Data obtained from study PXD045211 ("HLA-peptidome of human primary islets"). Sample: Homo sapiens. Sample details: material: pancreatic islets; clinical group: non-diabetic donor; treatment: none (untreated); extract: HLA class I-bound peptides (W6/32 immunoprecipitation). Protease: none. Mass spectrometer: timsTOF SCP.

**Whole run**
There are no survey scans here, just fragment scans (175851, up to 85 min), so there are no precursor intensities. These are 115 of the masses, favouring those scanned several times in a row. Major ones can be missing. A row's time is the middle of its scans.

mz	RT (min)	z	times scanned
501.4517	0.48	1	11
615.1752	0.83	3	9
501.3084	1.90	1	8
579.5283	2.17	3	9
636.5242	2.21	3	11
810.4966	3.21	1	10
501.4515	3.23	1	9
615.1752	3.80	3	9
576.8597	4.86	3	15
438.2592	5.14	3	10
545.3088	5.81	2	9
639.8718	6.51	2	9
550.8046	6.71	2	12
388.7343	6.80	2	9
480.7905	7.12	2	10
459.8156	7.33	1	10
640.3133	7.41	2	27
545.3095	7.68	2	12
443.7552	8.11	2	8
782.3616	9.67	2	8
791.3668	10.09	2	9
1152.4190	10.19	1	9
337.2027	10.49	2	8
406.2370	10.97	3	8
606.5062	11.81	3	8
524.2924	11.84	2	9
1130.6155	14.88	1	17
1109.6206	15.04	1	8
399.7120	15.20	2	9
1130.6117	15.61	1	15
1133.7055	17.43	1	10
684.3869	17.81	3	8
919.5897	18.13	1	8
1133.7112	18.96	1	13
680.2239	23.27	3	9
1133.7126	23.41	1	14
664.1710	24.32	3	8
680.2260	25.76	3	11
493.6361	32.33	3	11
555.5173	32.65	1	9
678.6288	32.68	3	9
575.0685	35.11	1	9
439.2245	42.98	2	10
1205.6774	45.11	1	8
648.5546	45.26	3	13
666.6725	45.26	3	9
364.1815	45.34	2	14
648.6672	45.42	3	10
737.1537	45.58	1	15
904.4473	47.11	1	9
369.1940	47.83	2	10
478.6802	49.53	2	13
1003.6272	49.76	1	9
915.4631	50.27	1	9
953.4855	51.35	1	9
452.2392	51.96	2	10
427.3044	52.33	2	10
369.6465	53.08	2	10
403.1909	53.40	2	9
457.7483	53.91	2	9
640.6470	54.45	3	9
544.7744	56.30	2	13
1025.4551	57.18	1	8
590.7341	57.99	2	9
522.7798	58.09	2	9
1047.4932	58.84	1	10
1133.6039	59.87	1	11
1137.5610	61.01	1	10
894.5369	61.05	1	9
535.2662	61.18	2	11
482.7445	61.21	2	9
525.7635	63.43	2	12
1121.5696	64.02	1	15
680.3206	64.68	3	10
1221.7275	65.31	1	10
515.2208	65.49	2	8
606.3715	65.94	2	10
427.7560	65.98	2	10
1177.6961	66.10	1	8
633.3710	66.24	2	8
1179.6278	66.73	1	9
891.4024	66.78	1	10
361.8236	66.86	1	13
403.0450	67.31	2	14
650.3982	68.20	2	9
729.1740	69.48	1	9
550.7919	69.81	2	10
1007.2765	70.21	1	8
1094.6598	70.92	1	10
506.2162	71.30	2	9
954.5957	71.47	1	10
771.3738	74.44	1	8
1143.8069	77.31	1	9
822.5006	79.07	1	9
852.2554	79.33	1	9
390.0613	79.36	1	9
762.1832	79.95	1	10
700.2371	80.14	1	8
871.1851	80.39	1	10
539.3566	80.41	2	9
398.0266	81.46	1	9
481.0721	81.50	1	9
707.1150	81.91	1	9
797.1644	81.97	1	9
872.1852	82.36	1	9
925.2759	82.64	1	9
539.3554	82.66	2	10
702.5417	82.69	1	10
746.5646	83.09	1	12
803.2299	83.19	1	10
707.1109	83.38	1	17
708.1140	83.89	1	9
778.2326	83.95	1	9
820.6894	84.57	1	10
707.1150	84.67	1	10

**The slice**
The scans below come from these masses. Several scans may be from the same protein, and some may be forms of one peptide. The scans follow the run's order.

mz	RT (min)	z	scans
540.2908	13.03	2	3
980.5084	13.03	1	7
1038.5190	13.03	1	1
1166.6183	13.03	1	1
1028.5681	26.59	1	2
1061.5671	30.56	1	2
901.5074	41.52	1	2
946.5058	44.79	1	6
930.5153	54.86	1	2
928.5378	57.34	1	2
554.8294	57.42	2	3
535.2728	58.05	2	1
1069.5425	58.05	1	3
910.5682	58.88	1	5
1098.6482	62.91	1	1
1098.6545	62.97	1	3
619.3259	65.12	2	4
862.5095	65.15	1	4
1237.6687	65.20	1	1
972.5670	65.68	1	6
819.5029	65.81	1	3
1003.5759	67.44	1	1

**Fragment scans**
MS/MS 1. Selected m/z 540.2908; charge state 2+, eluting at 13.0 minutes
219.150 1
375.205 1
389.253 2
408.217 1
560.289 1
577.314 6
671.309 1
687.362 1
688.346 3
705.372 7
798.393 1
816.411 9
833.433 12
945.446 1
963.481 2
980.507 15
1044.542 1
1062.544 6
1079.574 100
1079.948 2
Fragment ions:
mz,ion
389.253,y3 +KNK
577.314,y5 +GM
705.372,y6 +Q
833.433,y7 +Q
980.507,y8 +F
375.205,b3 +VFQ
560.289,b5 +QG
688.346,y6-NH3
816.411,y7-NH3
963.481,y8-NH3
219.150,a2
1079.574,parent
Sequence: VFQQGMKNK 0.99

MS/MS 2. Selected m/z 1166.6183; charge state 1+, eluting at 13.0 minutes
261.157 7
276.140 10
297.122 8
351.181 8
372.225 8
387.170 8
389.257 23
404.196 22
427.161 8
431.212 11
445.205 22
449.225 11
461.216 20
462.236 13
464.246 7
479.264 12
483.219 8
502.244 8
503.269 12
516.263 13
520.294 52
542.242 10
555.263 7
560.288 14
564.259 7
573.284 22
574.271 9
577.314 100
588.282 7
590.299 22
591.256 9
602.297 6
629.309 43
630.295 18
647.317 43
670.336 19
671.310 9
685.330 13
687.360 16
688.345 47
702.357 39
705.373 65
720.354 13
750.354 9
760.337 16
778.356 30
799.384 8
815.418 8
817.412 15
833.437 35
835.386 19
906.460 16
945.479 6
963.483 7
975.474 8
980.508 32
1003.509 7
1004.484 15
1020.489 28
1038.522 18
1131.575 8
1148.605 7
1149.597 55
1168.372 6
Relative to scan 1, this peptide measures about 87.04 Da heavier. Recurring here: scan 1's y3, y5, y6, y7 and y8.
Fragment ions:
mz,ion
261.157,y2 +NK
389.257,y3 +K
520.294,y4 +M
577.314,y5 +G
705.373,y6 +Q
833.437,y7 +Q
980.508,y8 +F
462.236,b4
590.299,b5 +Q
647.317,b6 +G
778.356,b7 +M
906.460,b8 +K
1020.489,b9 +N
560.288,y5-NH3
688.345,y6-NH3
963.483,y8-NH3
629.309,b6-H2O
630.295,b6-NH3
760.337,b7-H2O
750.354,a7
1148.605,parent-H2O
1149.597,parent-NH3
276.140,int FQ
404.196,int FQQ
431.212,int GMKN
461.216,int FQQG
503.269,int VFQQ
Sequence: SVFQQGMKNK 0.99

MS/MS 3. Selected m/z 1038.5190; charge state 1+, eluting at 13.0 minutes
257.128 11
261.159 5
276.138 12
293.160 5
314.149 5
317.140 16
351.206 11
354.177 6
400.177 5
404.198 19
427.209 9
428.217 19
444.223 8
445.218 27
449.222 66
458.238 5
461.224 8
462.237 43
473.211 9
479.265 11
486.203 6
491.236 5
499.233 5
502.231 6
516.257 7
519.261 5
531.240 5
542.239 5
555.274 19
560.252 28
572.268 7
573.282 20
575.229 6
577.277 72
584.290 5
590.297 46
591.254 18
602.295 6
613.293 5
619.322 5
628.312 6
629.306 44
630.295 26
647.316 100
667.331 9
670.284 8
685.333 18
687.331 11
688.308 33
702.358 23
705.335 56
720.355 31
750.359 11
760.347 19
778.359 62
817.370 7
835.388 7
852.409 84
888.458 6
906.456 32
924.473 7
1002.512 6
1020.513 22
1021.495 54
Against scan 2, this peptide measures about 128.10 Da lighter. The peaks in common include scan 2's b4, b5, b6, b7 and b8. Moved by the same mass: scan 2's y3 to 261.159 (y2 here), y5 to 449.222 (y4 here), y6 to 577.277 (y5 here), y7 to 705.335 (y6 here), y8 to 852.409 (y7 here).
Fragment ions:
mz,ion
261.159,y2 +KN
449.222,y4 +GM
577.277,y5 +Q
705.335,y6 +Q
852.409,y7 +F
462.237,b4
590.297,b5 +Q
647.316,b6 +G
778.359,b7 +M
906.456,b8 +K
560.252,y5-NH3
688.308,y6-NH3
835.388,y7-NH3
444.223,b4-H2O
445.218,b4-NH3
629.306,b6-H2O
630.295,b6-NH3
760.347,b7-H2O
888.458,b8-H2O
619.322,a6
750.359,a7
1020.513,parent-H2O
1021.495,parent-NH3
257.128,int QQ
276.138,int FQ
314.149,int QQG
404.198,int FQQ
461.224,int FQQG
Sequence: SVFQQGMKN 0.99

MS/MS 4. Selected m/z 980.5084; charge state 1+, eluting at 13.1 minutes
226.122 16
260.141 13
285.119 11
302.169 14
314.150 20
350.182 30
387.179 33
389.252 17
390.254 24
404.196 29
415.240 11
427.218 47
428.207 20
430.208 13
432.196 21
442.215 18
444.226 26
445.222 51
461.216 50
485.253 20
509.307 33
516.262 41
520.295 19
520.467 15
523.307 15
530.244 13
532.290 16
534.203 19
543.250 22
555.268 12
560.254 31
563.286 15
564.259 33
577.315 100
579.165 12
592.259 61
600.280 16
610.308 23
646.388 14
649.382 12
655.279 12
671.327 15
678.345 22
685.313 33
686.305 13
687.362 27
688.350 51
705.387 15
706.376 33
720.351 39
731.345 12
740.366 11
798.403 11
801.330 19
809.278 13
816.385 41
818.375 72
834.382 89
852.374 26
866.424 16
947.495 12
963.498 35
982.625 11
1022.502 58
Compared with scan 1, the neutral mass is about 99.07 Da lighter. The peaks in common include scan 1's y3, y5 and y6. Shifted by that mass: that scan's b5 to 461.216 (b4 here).
Fragment ions:
mz,ion
389.252,y3 +KNK
520.295,y4 +M
577.315,y5 +G
705.387,y6 +Q
404.196,b3 +FQQ
461.216,b4 +G
592.259,b5 +M
720.351,b6 +K
834.382,b7 +N
688.350,y6-NH3
816.385,b7-H2O
564.259,a5
314.150,int QQG
445.222,int QGMK
Sequence: FQQGMKNK 0.99

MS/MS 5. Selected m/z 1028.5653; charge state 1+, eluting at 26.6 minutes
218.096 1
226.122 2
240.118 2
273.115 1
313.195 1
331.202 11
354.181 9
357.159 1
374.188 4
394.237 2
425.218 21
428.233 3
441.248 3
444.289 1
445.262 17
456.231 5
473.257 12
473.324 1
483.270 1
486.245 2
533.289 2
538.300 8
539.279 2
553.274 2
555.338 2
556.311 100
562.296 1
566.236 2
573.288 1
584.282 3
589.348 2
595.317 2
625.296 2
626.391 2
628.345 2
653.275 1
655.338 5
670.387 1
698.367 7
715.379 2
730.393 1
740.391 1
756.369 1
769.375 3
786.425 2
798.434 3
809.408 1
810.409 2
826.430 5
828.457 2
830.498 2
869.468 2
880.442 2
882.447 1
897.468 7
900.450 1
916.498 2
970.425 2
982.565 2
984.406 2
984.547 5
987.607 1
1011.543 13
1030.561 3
Fragment ions:
mz,ion
331.202,y3 +QAL
556.311,y5 +PQ
786.425,y7 +MV
374.188,b3 +KNM
473.257,b4 +V
698.367,b6 +PQ
826.430,b7 +Q
897.468,b8 +A
441.248,y4-H2O
539.279,y5-NH3
456.231,b4-NH3
553.274,b5-NH3
809.408,b7-NH3
880.442,b8-NH3
445.262,a4
798.434,a7
869.468,a8
1011.543,parent-NH3
226.122,int PQ
354.181,int PQQ
425.218,int PQQA
Sequence: KNMVPQQAL 0.99

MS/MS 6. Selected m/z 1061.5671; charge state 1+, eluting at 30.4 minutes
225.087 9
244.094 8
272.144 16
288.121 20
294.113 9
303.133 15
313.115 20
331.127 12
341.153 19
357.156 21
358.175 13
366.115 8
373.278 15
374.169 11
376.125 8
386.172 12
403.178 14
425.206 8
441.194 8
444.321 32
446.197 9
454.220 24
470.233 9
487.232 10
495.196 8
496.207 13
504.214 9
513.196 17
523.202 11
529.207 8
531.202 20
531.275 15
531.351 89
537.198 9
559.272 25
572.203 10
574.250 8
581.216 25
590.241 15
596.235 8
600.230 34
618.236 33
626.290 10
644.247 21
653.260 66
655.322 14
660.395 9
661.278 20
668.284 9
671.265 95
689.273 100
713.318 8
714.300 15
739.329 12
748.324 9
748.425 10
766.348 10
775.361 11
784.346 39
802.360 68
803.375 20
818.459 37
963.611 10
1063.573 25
Fragment ions:
mz,ion
373.278,y3 +LLK
444.321,y4 +A
531.351,y5 +S
660.395,y6 +E
818.459,y8 +AS
244.094,b3 +AGD
531.202,b6 +ASE
618.236,b7 +S
689.273,b8 +A
802.360,b9 +L
513.196,b6-H2O
600.230,b7-H2O
671.265,b8-H2O
784.346,b9-H2O
590.241,a7
661.278,a8
288.121,int ASE
331.127,int GDAS
803.375,b9 iso1
Sequence: AGDASESALLK 0.98

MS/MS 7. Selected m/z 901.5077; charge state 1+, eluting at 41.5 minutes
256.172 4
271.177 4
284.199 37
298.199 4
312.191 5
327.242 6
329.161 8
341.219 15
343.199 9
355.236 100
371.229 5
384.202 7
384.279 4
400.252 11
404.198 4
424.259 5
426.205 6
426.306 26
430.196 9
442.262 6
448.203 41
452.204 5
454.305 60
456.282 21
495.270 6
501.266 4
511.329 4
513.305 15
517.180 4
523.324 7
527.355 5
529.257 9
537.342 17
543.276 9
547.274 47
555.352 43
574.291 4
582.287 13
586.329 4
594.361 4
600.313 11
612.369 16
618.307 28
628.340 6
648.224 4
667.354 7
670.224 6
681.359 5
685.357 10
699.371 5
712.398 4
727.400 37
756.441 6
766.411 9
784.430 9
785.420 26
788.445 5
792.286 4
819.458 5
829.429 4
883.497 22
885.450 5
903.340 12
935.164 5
Fragment ions:
mz,ion
448.203,y5
547.274,y6 +V
618.307,y7 +A
284.199,b3 +AIV
355.236,b4 +A
454.305,b5 +V
555.352,b6 +T
612.369,b7 +G
727.400,b8 +D
784.430,b9 +G
430.196,y5-H2O
529.257,y6-H2O
600.313,y7-H2O
699.371,y8-H2O
537.342,b6-H2O
594.361,b7-H2O
766.411,b9-H2O
327.242,a4
426.306,a5
527.355,a6
883.497,parent-H2O
371.229,int VAVT
Sequence: AIVAVTGDGV 0.99

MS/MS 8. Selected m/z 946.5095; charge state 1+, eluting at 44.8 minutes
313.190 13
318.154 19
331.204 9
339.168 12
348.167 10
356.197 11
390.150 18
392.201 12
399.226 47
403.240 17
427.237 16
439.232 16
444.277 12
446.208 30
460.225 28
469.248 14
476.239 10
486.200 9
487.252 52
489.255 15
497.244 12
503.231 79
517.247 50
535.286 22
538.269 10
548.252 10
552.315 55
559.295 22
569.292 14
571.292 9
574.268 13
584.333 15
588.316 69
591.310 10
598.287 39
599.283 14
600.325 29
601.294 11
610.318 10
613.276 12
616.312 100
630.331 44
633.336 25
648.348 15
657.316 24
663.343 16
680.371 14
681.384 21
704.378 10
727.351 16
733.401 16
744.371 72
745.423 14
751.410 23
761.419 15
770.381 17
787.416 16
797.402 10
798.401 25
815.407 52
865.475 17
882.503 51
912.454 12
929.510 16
Fragment ions:
mz,ion
331.204,y3 +QAL
444.277,y4 +I
591.310,y5 +M(ox)
648.348,y6 +G
761.419,y7 +I
356.197,b4
503.231,b5 +M(ox)
616.312,b6 +I
744.371,b7 +Q
815.407,b8 +A
313.190,y3-H2O
574.268,y5-NH3
584.333,y6-CH4SO
339.168,b4-NH3
439.232,b5-CH4SO
486.200,b5-NH3
552.315,b6-CH4SO
598.287,b6-H2O
599.283,b6-NH3
680.371,b7-CH4SO
727.351,b7-NH3
751.410,b8-CH4SO
797.402,b8-H2O
798.401,b8-NH3
588.316,a6
787.416,a8
882.503,parent-CH4SO
929.510,parent-NH3
446.208,int QIGM(ox)
460.225,int M(ox)IQA
Sequence: GQIGM(ox)IQAL 0.99

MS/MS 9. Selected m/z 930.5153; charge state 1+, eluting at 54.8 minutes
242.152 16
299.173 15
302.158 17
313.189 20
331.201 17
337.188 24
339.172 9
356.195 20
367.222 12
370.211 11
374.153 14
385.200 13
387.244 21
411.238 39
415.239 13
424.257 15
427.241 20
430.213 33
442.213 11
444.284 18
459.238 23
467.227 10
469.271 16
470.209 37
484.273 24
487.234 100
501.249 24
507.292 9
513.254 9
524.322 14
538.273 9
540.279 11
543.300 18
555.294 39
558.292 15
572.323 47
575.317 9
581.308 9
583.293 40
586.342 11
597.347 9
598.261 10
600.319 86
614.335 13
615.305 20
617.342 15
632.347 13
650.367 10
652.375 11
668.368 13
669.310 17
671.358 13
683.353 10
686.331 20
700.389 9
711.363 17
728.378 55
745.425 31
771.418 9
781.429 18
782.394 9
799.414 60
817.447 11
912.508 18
Relative to scan 8, this peptide measures about 15.99 Da lighter. The peaks in common include scan 8's b4, y3 and y4. Moved by the same mass: scan 8's b5 to 487.234, b6 to 600.319, b7 to 728.378, b8 to 799.414, y5 to 575.317.
Fragment ions:
mz,ion
331.201,y3 +QAL
444.284,y4 +I
575.317,y5 +M
632.347,y6 +G
745.425,y7 +I
299.173,b3 +GQI
356.195,b4 +G
487.234,b5 +M
600.319,b6 +I
728.378,b7 +Q
799.414,b8 +A
313.189,y3-H2O
558.292,y5-NH3
339.172,b4-NH3
470.209,b5-NH3
583.293,b6-NH3
711.363,b7-NH3
782.394,b8-NH3
459.238,a5
572.323,a6
700.389,a7
771.418,a8
912.508,parent-H2O
242.152,int QI
302.158,int IGM
415.239,int IGMI
430.213,int QIGM
Sequence: GQIGMIQAL 0.99

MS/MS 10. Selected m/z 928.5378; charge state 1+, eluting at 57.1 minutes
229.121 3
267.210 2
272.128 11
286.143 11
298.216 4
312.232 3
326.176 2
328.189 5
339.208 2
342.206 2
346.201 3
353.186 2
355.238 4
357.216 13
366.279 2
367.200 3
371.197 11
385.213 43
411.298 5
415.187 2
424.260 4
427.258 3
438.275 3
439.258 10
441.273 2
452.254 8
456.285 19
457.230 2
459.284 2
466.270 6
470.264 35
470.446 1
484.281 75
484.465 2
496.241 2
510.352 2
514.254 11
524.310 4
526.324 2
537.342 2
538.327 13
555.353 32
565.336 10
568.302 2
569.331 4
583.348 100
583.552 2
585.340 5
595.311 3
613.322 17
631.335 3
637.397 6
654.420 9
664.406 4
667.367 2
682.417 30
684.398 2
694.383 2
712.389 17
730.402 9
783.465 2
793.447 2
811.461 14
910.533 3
Fragment ions:
mz,ion
346.201,y3 +VEV
459.284,y4 +L
631.335,y6 +GD
730.402,y7 +V
298.216,b3 +VVV
355.238,b4 +G
470.264,b5 +D
583.348,b6 +L
682.417,b7 +V
811.461,b8 +E
229.121,y2-H2O
328.189,y3-H2O
441.273,y4-H2O
613.322,y6-H2O
712.389,y7-H2O
452.254,b5-H2O
565.336,b6-H2O
664.406,b7-H2O
793.447,b8-H2O
555.353,a6
654.420,a7
783.465,a8
910.533,parent-H2O
272.128,int VGD
286.143,int GDL
342.206,int LVE
371.197,int VVGD
385.213,int VGDL
457.230,int DLVE
Sequence: VVVGDLVEV 0.99

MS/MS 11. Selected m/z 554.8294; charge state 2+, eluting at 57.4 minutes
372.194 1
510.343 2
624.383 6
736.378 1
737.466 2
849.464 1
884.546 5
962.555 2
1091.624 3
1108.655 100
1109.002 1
Fragment ions:
mz,ion
510.343,y4
624.383,y5 +N
737.466,y6 +I
884.546,y7 +F
372.194,b3 +(pyro)-QLF
736.378,b6 +INH
849.464,b7 +I
962.555,b8 +L
1108.655,parent
Sequence: (pyro)-QLFINHILK 0.99

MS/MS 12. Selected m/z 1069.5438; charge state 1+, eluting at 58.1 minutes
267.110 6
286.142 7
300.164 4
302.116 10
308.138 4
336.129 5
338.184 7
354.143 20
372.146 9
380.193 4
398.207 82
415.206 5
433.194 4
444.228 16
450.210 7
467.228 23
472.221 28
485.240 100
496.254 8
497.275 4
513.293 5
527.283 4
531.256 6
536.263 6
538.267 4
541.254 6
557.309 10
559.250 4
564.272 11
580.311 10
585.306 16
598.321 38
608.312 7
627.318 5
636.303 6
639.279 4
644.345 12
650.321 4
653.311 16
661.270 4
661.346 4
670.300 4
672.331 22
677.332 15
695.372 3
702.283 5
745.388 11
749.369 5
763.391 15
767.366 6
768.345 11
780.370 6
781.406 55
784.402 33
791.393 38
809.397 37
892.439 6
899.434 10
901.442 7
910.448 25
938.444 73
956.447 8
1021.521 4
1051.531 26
Fragment ions:
mz,ion
398.207,y3 +HEL
485.240,y4 +S
598.321,y5 +L
784.402,y6 +W
899.434,y7 +D
286.142,b3 +GLD
472.221,b4 +W
585.306,b5 +L
672.331,b6 +S
809.397,b7 +H
938.444,b8 +E
380.193,y3-H2O
467.228,y4-H2O
580.311,y5-H2O
791.393,b7-H2O
444.228,a4
557.309,a5
644.345,a6
781.406,a7
910.448,a8
1051.531,parent-H2O
267.110,int HE
302.116,int DW
336.129,int SHE-H2O
338.184,int LSH
354.143,int SHE
415.206,int LDW
Sequence: GLDWLSHEL 0.99

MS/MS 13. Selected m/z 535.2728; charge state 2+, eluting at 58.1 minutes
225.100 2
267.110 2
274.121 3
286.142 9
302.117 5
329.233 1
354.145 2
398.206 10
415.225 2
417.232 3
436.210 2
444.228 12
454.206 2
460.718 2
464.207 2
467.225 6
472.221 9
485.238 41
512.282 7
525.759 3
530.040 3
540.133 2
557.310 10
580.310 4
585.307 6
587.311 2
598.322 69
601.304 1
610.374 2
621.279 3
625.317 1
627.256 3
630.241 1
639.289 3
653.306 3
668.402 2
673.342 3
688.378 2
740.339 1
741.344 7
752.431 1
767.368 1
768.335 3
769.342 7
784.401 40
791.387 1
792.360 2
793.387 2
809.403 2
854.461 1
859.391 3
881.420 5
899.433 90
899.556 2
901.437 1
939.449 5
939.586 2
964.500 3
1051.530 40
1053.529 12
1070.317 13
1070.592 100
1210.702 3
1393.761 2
The same neutral mass as scan 12, at another charge and at about the same time. Shared peaks include scan 12's b4, b5, b7, y3, y4, y5, y6 and y7.
Fragment ions:
mz,ion
398.206,y3 +HEL
485.238,y4 +S
598.322,y5 +L
784.401,y6 +W
899.433,y7 +D
286.142,b3 +GLD
472.221,b4 +W
585.307,b5 +L
809.403,b7 +SH
467.225,y4-H2O
580.310,y5-H2O
881.420,y7-H2O
454.206,b4-H2O
791.387,b7-H2O
460.718,b8-H2O 2+
444.228,a4
557.310,a5
225.100,int SH
267.110,int HE
274.121,int DW-CO
302.117,int DW
354.145,int SHE
Sequence: GLDWLSHEL 0.99

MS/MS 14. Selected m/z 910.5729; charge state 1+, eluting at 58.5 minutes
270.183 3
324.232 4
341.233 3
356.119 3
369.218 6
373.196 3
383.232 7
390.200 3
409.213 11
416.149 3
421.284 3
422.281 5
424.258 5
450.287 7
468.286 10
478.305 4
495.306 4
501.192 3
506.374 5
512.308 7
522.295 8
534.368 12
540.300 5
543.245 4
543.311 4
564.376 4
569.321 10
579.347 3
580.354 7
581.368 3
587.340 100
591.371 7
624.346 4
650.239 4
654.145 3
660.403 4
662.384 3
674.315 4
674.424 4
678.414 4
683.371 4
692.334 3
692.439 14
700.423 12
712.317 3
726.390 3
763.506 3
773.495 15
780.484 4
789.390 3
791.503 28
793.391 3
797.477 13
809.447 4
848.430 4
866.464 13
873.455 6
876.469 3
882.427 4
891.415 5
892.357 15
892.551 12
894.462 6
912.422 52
Fragment ions:
mz,ion
587.340,y6
700.423,y7 +L
797.477,y8 +P
324.232,b3 +IPL
421.284,b4 +P
534.368,b5 +L
591.371,b6 +G
692.439,b7 +T
791.503,b8 +V
569.321,y6-H2O
674.424,b7-H2O
773.495,b8-H2O
506.374,a5
763.506,a8
892.551,parent-H2O
369.218,int PLGT
468.286,int PLGTV
478.305,int PLPLG
579.347,int PLPLGT
Sequence: IPLPLGTVT 0.99

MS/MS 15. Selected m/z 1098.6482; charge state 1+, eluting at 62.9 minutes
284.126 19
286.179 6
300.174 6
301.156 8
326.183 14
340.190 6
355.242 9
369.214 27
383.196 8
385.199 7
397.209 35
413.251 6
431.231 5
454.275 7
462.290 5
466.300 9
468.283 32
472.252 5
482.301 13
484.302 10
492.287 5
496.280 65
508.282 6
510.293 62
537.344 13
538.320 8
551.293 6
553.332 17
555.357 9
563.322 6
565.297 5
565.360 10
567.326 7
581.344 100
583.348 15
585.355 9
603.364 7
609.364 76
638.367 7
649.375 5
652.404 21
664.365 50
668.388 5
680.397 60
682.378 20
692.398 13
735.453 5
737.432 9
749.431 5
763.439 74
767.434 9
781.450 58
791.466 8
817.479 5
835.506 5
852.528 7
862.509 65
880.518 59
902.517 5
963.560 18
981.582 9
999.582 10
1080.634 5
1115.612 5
Fragment ions:
mz,ion
603.364,y6
902.517,y9 +EGL
999.582,y10 +P
383.196,b4
496.280,b5 +L
609.364,b6 +L
680.397,b7 +A
781.450,b8 +T
880.518,b9 +V
981.582,b10 +T
585.355,y6-H2O
763.439,b8-H2O
862.509,b9-H2O
963.560,b10-H2O
468.283,a5
652.404,a7
852.528,a9
1080.634,parent-H2O
284.126,int PEG
286.179,int LAT
355.242,int GLLA
397.209,int PEGL
510.293,int PEGLL
Sequence: VPEGLLATVTV 0.99

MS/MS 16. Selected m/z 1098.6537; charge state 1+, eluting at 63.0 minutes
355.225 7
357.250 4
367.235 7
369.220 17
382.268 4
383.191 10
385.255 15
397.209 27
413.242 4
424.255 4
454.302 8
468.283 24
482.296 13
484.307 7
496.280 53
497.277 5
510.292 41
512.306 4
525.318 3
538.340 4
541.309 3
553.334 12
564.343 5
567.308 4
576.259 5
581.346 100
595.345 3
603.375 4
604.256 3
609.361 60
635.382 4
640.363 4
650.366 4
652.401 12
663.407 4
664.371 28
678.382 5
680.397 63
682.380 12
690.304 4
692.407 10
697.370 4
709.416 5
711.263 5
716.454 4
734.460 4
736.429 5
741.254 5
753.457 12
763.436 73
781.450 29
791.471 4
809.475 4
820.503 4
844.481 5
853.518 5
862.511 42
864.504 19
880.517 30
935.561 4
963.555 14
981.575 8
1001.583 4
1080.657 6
The same precursor as scan 15 and at about the same time. The peaks in common include that scan's b4, b5, b6, b7, b8, b9, b10 and y6.
Fragment ions:
mz,ion
603.375,y6
716.454,y7 +L
383.191,b4
496.280,b5 +L
609.361,b6 +L
680.397,b7 +A
781.450,b8 +T
880.517,b9 +V
981.575,b10 +T
763.436,b8-H2O
862.511,b9-H2O
963.555,b10-H2O
468.283,a5
652.401,a7
753.457,a8
397.209,int PEGL
413.242,int EGLL
510.292,int PEGLL
497.277,b5 iso1
Sequence: VPEGLLATVTV 0.99

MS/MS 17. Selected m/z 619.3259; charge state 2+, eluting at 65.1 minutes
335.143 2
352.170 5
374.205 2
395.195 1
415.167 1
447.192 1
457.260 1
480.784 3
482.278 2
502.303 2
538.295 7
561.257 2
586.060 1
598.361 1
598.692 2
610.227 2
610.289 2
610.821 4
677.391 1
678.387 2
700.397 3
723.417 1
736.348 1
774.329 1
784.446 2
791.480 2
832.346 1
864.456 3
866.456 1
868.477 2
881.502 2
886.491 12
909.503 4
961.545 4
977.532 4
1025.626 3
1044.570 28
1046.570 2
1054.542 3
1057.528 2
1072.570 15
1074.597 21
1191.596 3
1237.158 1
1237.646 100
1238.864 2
Fragment ions:
mz,ion
352.170,y2 +WF
736.348,y5 +PTW
864.456,y6 +K
977.532,y7 +L
1074.597,y8 +P
374.205,b3 +YPL
502.303,b4 +K
700.397,b6 +PT
886.491,b7 +W
1072.570,b8 +W
1057.528,y8-NH3
868.477,b7-H2O
1054.542,b8-H2O
1044.570,a8
610.821,parent-NH3 2+
1237.646,parent
723.417,int PLKPTW
Sequence: YPLKPTWWF 0.99

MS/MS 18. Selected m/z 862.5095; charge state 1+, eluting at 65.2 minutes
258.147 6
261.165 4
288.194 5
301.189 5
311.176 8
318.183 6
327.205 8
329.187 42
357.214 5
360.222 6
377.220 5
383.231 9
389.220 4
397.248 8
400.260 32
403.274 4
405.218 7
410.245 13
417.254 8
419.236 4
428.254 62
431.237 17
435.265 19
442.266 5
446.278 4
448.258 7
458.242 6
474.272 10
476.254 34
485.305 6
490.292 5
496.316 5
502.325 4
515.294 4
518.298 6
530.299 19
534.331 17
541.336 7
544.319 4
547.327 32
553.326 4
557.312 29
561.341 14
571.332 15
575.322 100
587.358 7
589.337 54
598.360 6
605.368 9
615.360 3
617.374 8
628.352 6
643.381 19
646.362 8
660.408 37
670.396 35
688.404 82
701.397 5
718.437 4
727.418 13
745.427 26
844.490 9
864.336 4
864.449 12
Fragment ions:
mz,ion
288.194,y3 +LGV
435.265,y4 +F
534.331,y5 +V
605.368,y6 +A
258.147,b3 +TGV
329.187,b4 +A
428.254,b5 +V
575.322,b6 +F
688.404,b7 +L
745.427,b8 +G
417.254,y4-H2O
311.176,b4-H2O
410.245,b5-H2O
557.312,b6-H2O
670.396,b7-H2O
727.418,b8-H2O
301.189,a4
400.260,a5
547.327,a6
660.408,a7
844.490,parent-H2O
261.165,int FL
318.183,int AVF
327.205,int GVAV
Sequence: TGVAVFLGV 0.98

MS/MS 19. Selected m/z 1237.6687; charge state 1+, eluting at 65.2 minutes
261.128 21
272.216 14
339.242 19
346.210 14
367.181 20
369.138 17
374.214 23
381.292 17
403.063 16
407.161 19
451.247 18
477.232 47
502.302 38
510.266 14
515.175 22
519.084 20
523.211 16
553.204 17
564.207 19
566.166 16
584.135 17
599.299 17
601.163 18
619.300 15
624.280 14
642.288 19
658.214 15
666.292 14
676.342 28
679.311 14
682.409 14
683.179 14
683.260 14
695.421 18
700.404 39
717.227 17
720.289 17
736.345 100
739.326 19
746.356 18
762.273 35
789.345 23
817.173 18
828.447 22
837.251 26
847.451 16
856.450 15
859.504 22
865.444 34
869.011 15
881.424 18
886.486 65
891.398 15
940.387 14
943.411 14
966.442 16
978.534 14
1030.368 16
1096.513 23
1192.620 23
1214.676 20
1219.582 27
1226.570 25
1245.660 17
The same neutral mass as scan 17, at another charge and at about the same time. The peaks in common include that scan's b3, b4, b6, b7 and y5.
Fragment ions:
mz,ion
736.345,y5
261.128,b2 +YP
374.214,b3 +L
502.302,b4 +K
700.404,b6 +PT
886.486,b7 +W
682.409,b6-H2O
346.210,a3
339.242,int PLK
Sequence: YPLKPTWWF 0.90

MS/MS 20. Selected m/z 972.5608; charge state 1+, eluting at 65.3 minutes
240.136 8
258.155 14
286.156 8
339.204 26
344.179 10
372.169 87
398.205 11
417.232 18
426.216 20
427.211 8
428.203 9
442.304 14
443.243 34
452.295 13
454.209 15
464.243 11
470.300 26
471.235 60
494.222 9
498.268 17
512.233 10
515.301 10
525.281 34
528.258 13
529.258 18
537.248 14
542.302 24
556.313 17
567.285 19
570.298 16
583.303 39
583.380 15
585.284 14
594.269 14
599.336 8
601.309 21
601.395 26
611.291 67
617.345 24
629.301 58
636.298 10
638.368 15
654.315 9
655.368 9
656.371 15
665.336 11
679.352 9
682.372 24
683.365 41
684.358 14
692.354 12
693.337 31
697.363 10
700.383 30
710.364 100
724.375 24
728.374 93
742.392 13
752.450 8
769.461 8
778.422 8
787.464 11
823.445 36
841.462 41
Fragment ions:
mz,ion
601.395,y6
787.464,y7 +W
372.169,b3 +GQW
471.235,b4 +V
528.258,b5 +G
629.301,b6 +T
728.374,b7 +V
841.462,b8 +L
583.380,y6-H2O
769.461,y7-H2O
454.209,b4-NH3
611.291,b6-H2O
710.364,b7-H2O
823.445,b8-H2O
344.179,a3
443.243,a4
601.309,a6
700.383,a7
286.156,int WV
Sequence: GQWVGTVLL 0.99

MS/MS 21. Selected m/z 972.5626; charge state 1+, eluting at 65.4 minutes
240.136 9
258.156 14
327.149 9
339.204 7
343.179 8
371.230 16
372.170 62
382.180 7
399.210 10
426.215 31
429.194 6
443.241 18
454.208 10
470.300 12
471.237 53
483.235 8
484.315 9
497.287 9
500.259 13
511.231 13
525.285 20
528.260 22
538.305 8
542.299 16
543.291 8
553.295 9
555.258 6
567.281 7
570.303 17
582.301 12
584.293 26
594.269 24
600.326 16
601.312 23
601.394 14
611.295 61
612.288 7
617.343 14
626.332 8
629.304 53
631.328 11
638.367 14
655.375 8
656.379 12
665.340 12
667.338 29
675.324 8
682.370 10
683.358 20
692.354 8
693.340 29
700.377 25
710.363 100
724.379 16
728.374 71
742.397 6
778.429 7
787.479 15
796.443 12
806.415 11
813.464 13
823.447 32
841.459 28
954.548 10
The same precursor as scan 20 and at about the same time. The peaks in common include scan 20's b3, b4, b5, b6, b7, b8, y6 and y7.
Fragment ions:
mz,ion
601.394,y6
787.479,y7 +W
372.170,b3 +GQW
471.237,b4 +V
528.260,b5 +G
629.304,b6 +T
728.374,b7 +V
841.459,b8 +L
484.315,y5-H2O
454.208,b4-NH3
511.231,b5-NH3
611.295,b6-H2O
612.288,b6-NH3
710.363,b7-H2O
823.447,b8-H2O
443.241,a4
500.259,a5
601.312,a6
700.377,a7
813.464,a8
954.548,parent-H2O
343.179,int WVG
371.230,int GTVL
Sequence: GQWVGTVLL 0.98

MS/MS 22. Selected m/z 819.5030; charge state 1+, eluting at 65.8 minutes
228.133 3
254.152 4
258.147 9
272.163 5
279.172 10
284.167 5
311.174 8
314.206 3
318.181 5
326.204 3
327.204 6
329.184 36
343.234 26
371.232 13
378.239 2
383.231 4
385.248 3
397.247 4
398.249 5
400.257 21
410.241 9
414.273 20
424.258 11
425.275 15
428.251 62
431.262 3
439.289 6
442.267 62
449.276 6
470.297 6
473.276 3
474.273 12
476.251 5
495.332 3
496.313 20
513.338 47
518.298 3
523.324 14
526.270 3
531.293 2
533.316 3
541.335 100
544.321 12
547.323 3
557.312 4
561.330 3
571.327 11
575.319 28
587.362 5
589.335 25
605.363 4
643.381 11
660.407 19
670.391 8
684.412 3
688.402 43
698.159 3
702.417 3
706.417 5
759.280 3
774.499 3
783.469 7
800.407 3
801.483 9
Fragment ions:
mz,ion
279.172,y2 +FL
378.239,y3 +V
449.276,y4 +A
605.363,y6 +GV
706.417,y7 +T
272.163,b3 +ITG
371.232,b4 +V
442.267,b5 +A
541.335,b6 +V
688.402,b7 +F
431.262,y4-H2O
424.258,b5-H2O
523.324,b6-H2O
670.391,b7-H2O
343.234,a4
414.273,a5
513.338,a6
660.407,a7
801.483,parent-H2O
228.133,int GVA
258.147,int TGV
318.181,int AVF
327.204,int GVAV
329.184,int TGVA
Sequence: ITGVAVFL 0.98

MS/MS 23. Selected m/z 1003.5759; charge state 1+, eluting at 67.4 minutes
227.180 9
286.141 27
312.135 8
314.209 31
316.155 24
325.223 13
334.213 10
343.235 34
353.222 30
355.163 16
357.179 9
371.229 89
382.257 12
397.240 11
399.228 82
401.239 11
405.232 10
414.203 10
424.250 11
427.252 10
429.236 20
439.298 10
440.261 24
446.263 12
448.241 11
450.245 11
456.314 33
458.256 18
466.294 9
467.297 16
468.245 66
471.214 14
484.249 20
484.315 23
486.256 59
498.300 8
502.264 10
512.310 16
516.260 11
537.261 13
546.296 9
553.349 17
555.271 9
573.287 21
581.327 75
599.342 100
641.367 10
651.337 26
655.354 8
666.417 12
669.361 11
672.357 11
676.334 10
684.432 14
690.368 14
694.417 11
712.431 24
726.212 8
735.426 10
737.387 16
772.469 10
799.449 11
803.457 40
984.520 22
Fragment ions:
mz,ion
405.232,y4
690.368,y7 +GLD
803.457,y8 +I
314.209,b3 +SLI
371.229,b4 +G
484.315,b5 +L
599.342,b6 +D
712.431,b7 +L
799.449,b8 +S
672.357,y7-H2O
466.294,b5-H2O
581.327,b6-H2O
694.417,b7-H2O
343.235,a4
456.314,a5
684.432,a7
286.141,int GLD
316.155,int DLS
399.228,int IGLD
429.236,int LDLS
Sequence: SLIGLDLSSV 0.99

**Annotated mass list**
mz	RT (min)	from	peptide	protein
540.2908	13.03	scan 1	VFQQGMKNK	ATP1A1 (or a close relative)
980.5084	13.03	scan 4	FQQGMKNK	ATP1A1 (or a close relative)
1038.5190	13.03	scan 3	SVFQQGMKN	ATP1A1 (or a close relative)
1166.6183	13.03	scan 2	SVFQQGMKNK	ATP1A1 (or a close relative)
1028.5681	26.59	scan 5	KNMVPQQAL	ATP1A1 (or a close relative)
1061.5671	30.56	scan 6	AGDASESALLK	ATP1A1 (or a close relative)
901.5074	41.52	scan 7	AIVAVTGDGV	ATP1A1 (or a close relative)
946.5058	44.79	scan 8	GQIGM(ox)IQAL	ATP1A1 (or a close relative)
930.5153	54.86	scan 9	GQIGMIQAL	ATP1A1 (or a close relative)
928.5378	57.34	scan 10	VVVGDLVEV	ATP1A1 (or a close relative)
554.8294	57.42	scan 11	(pyro)-QLFINHILK	OSBPL5
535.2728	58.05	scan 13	GLDWLSHEL	ARF5
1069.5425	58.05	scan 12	GLDWLSHEL	ARF5
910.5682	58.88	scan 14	IPLPLGTVT	ATP1A1 (or a close relative)
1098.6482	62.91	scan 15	VPEGLLATVTV	ATP1A1 (or a close relative)
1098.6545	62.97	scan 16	VPEGLLATVTV	ATP1A1 (or a close relative)
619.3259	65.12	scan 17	YPLKPTWWF	ATP1A1
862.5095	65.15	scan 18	TGVAVFLGV	ATP1A1 (or a close relative)
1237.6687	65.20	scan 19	YPLKPTWWF	ATP1A1
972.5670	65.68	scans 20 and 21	GQWVGTVLL	OSBPL5 (or a close relative)
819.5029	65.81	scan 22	ITGVAVFL	ATP1A1 (or a close relative)
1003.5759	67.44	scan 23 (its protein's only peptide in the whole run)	SLIGLDLSSV	ZFYVE16 (rests on one peptide)

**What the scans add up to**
- Scans 1, 2, 3, 4, 5, 6, 7, 8, 9, 10, 14, 15, 16, 17, 18, 19 and 22: 14 peptides of Sodium/potassium-transporting ATPase subunit alpha-1 (ATP1A1, P05023). These scans cover residues 162-170, 185-193, 295-304, 332-342, 448-458, 710-719, 798-806, 855-863, 943-952 and 981-989 of its 1023 residues. 13 of the peptides could also come from a close relative.
- Scans 11, 20 and 21: 2 peptides of Oxysterol-binding protein-related protein 5 (OSBPL5, Q9H0X9). These scans cover residues 163-171 and 871-879 of its 879 residues. 1 of the peptides could also come from a close relative.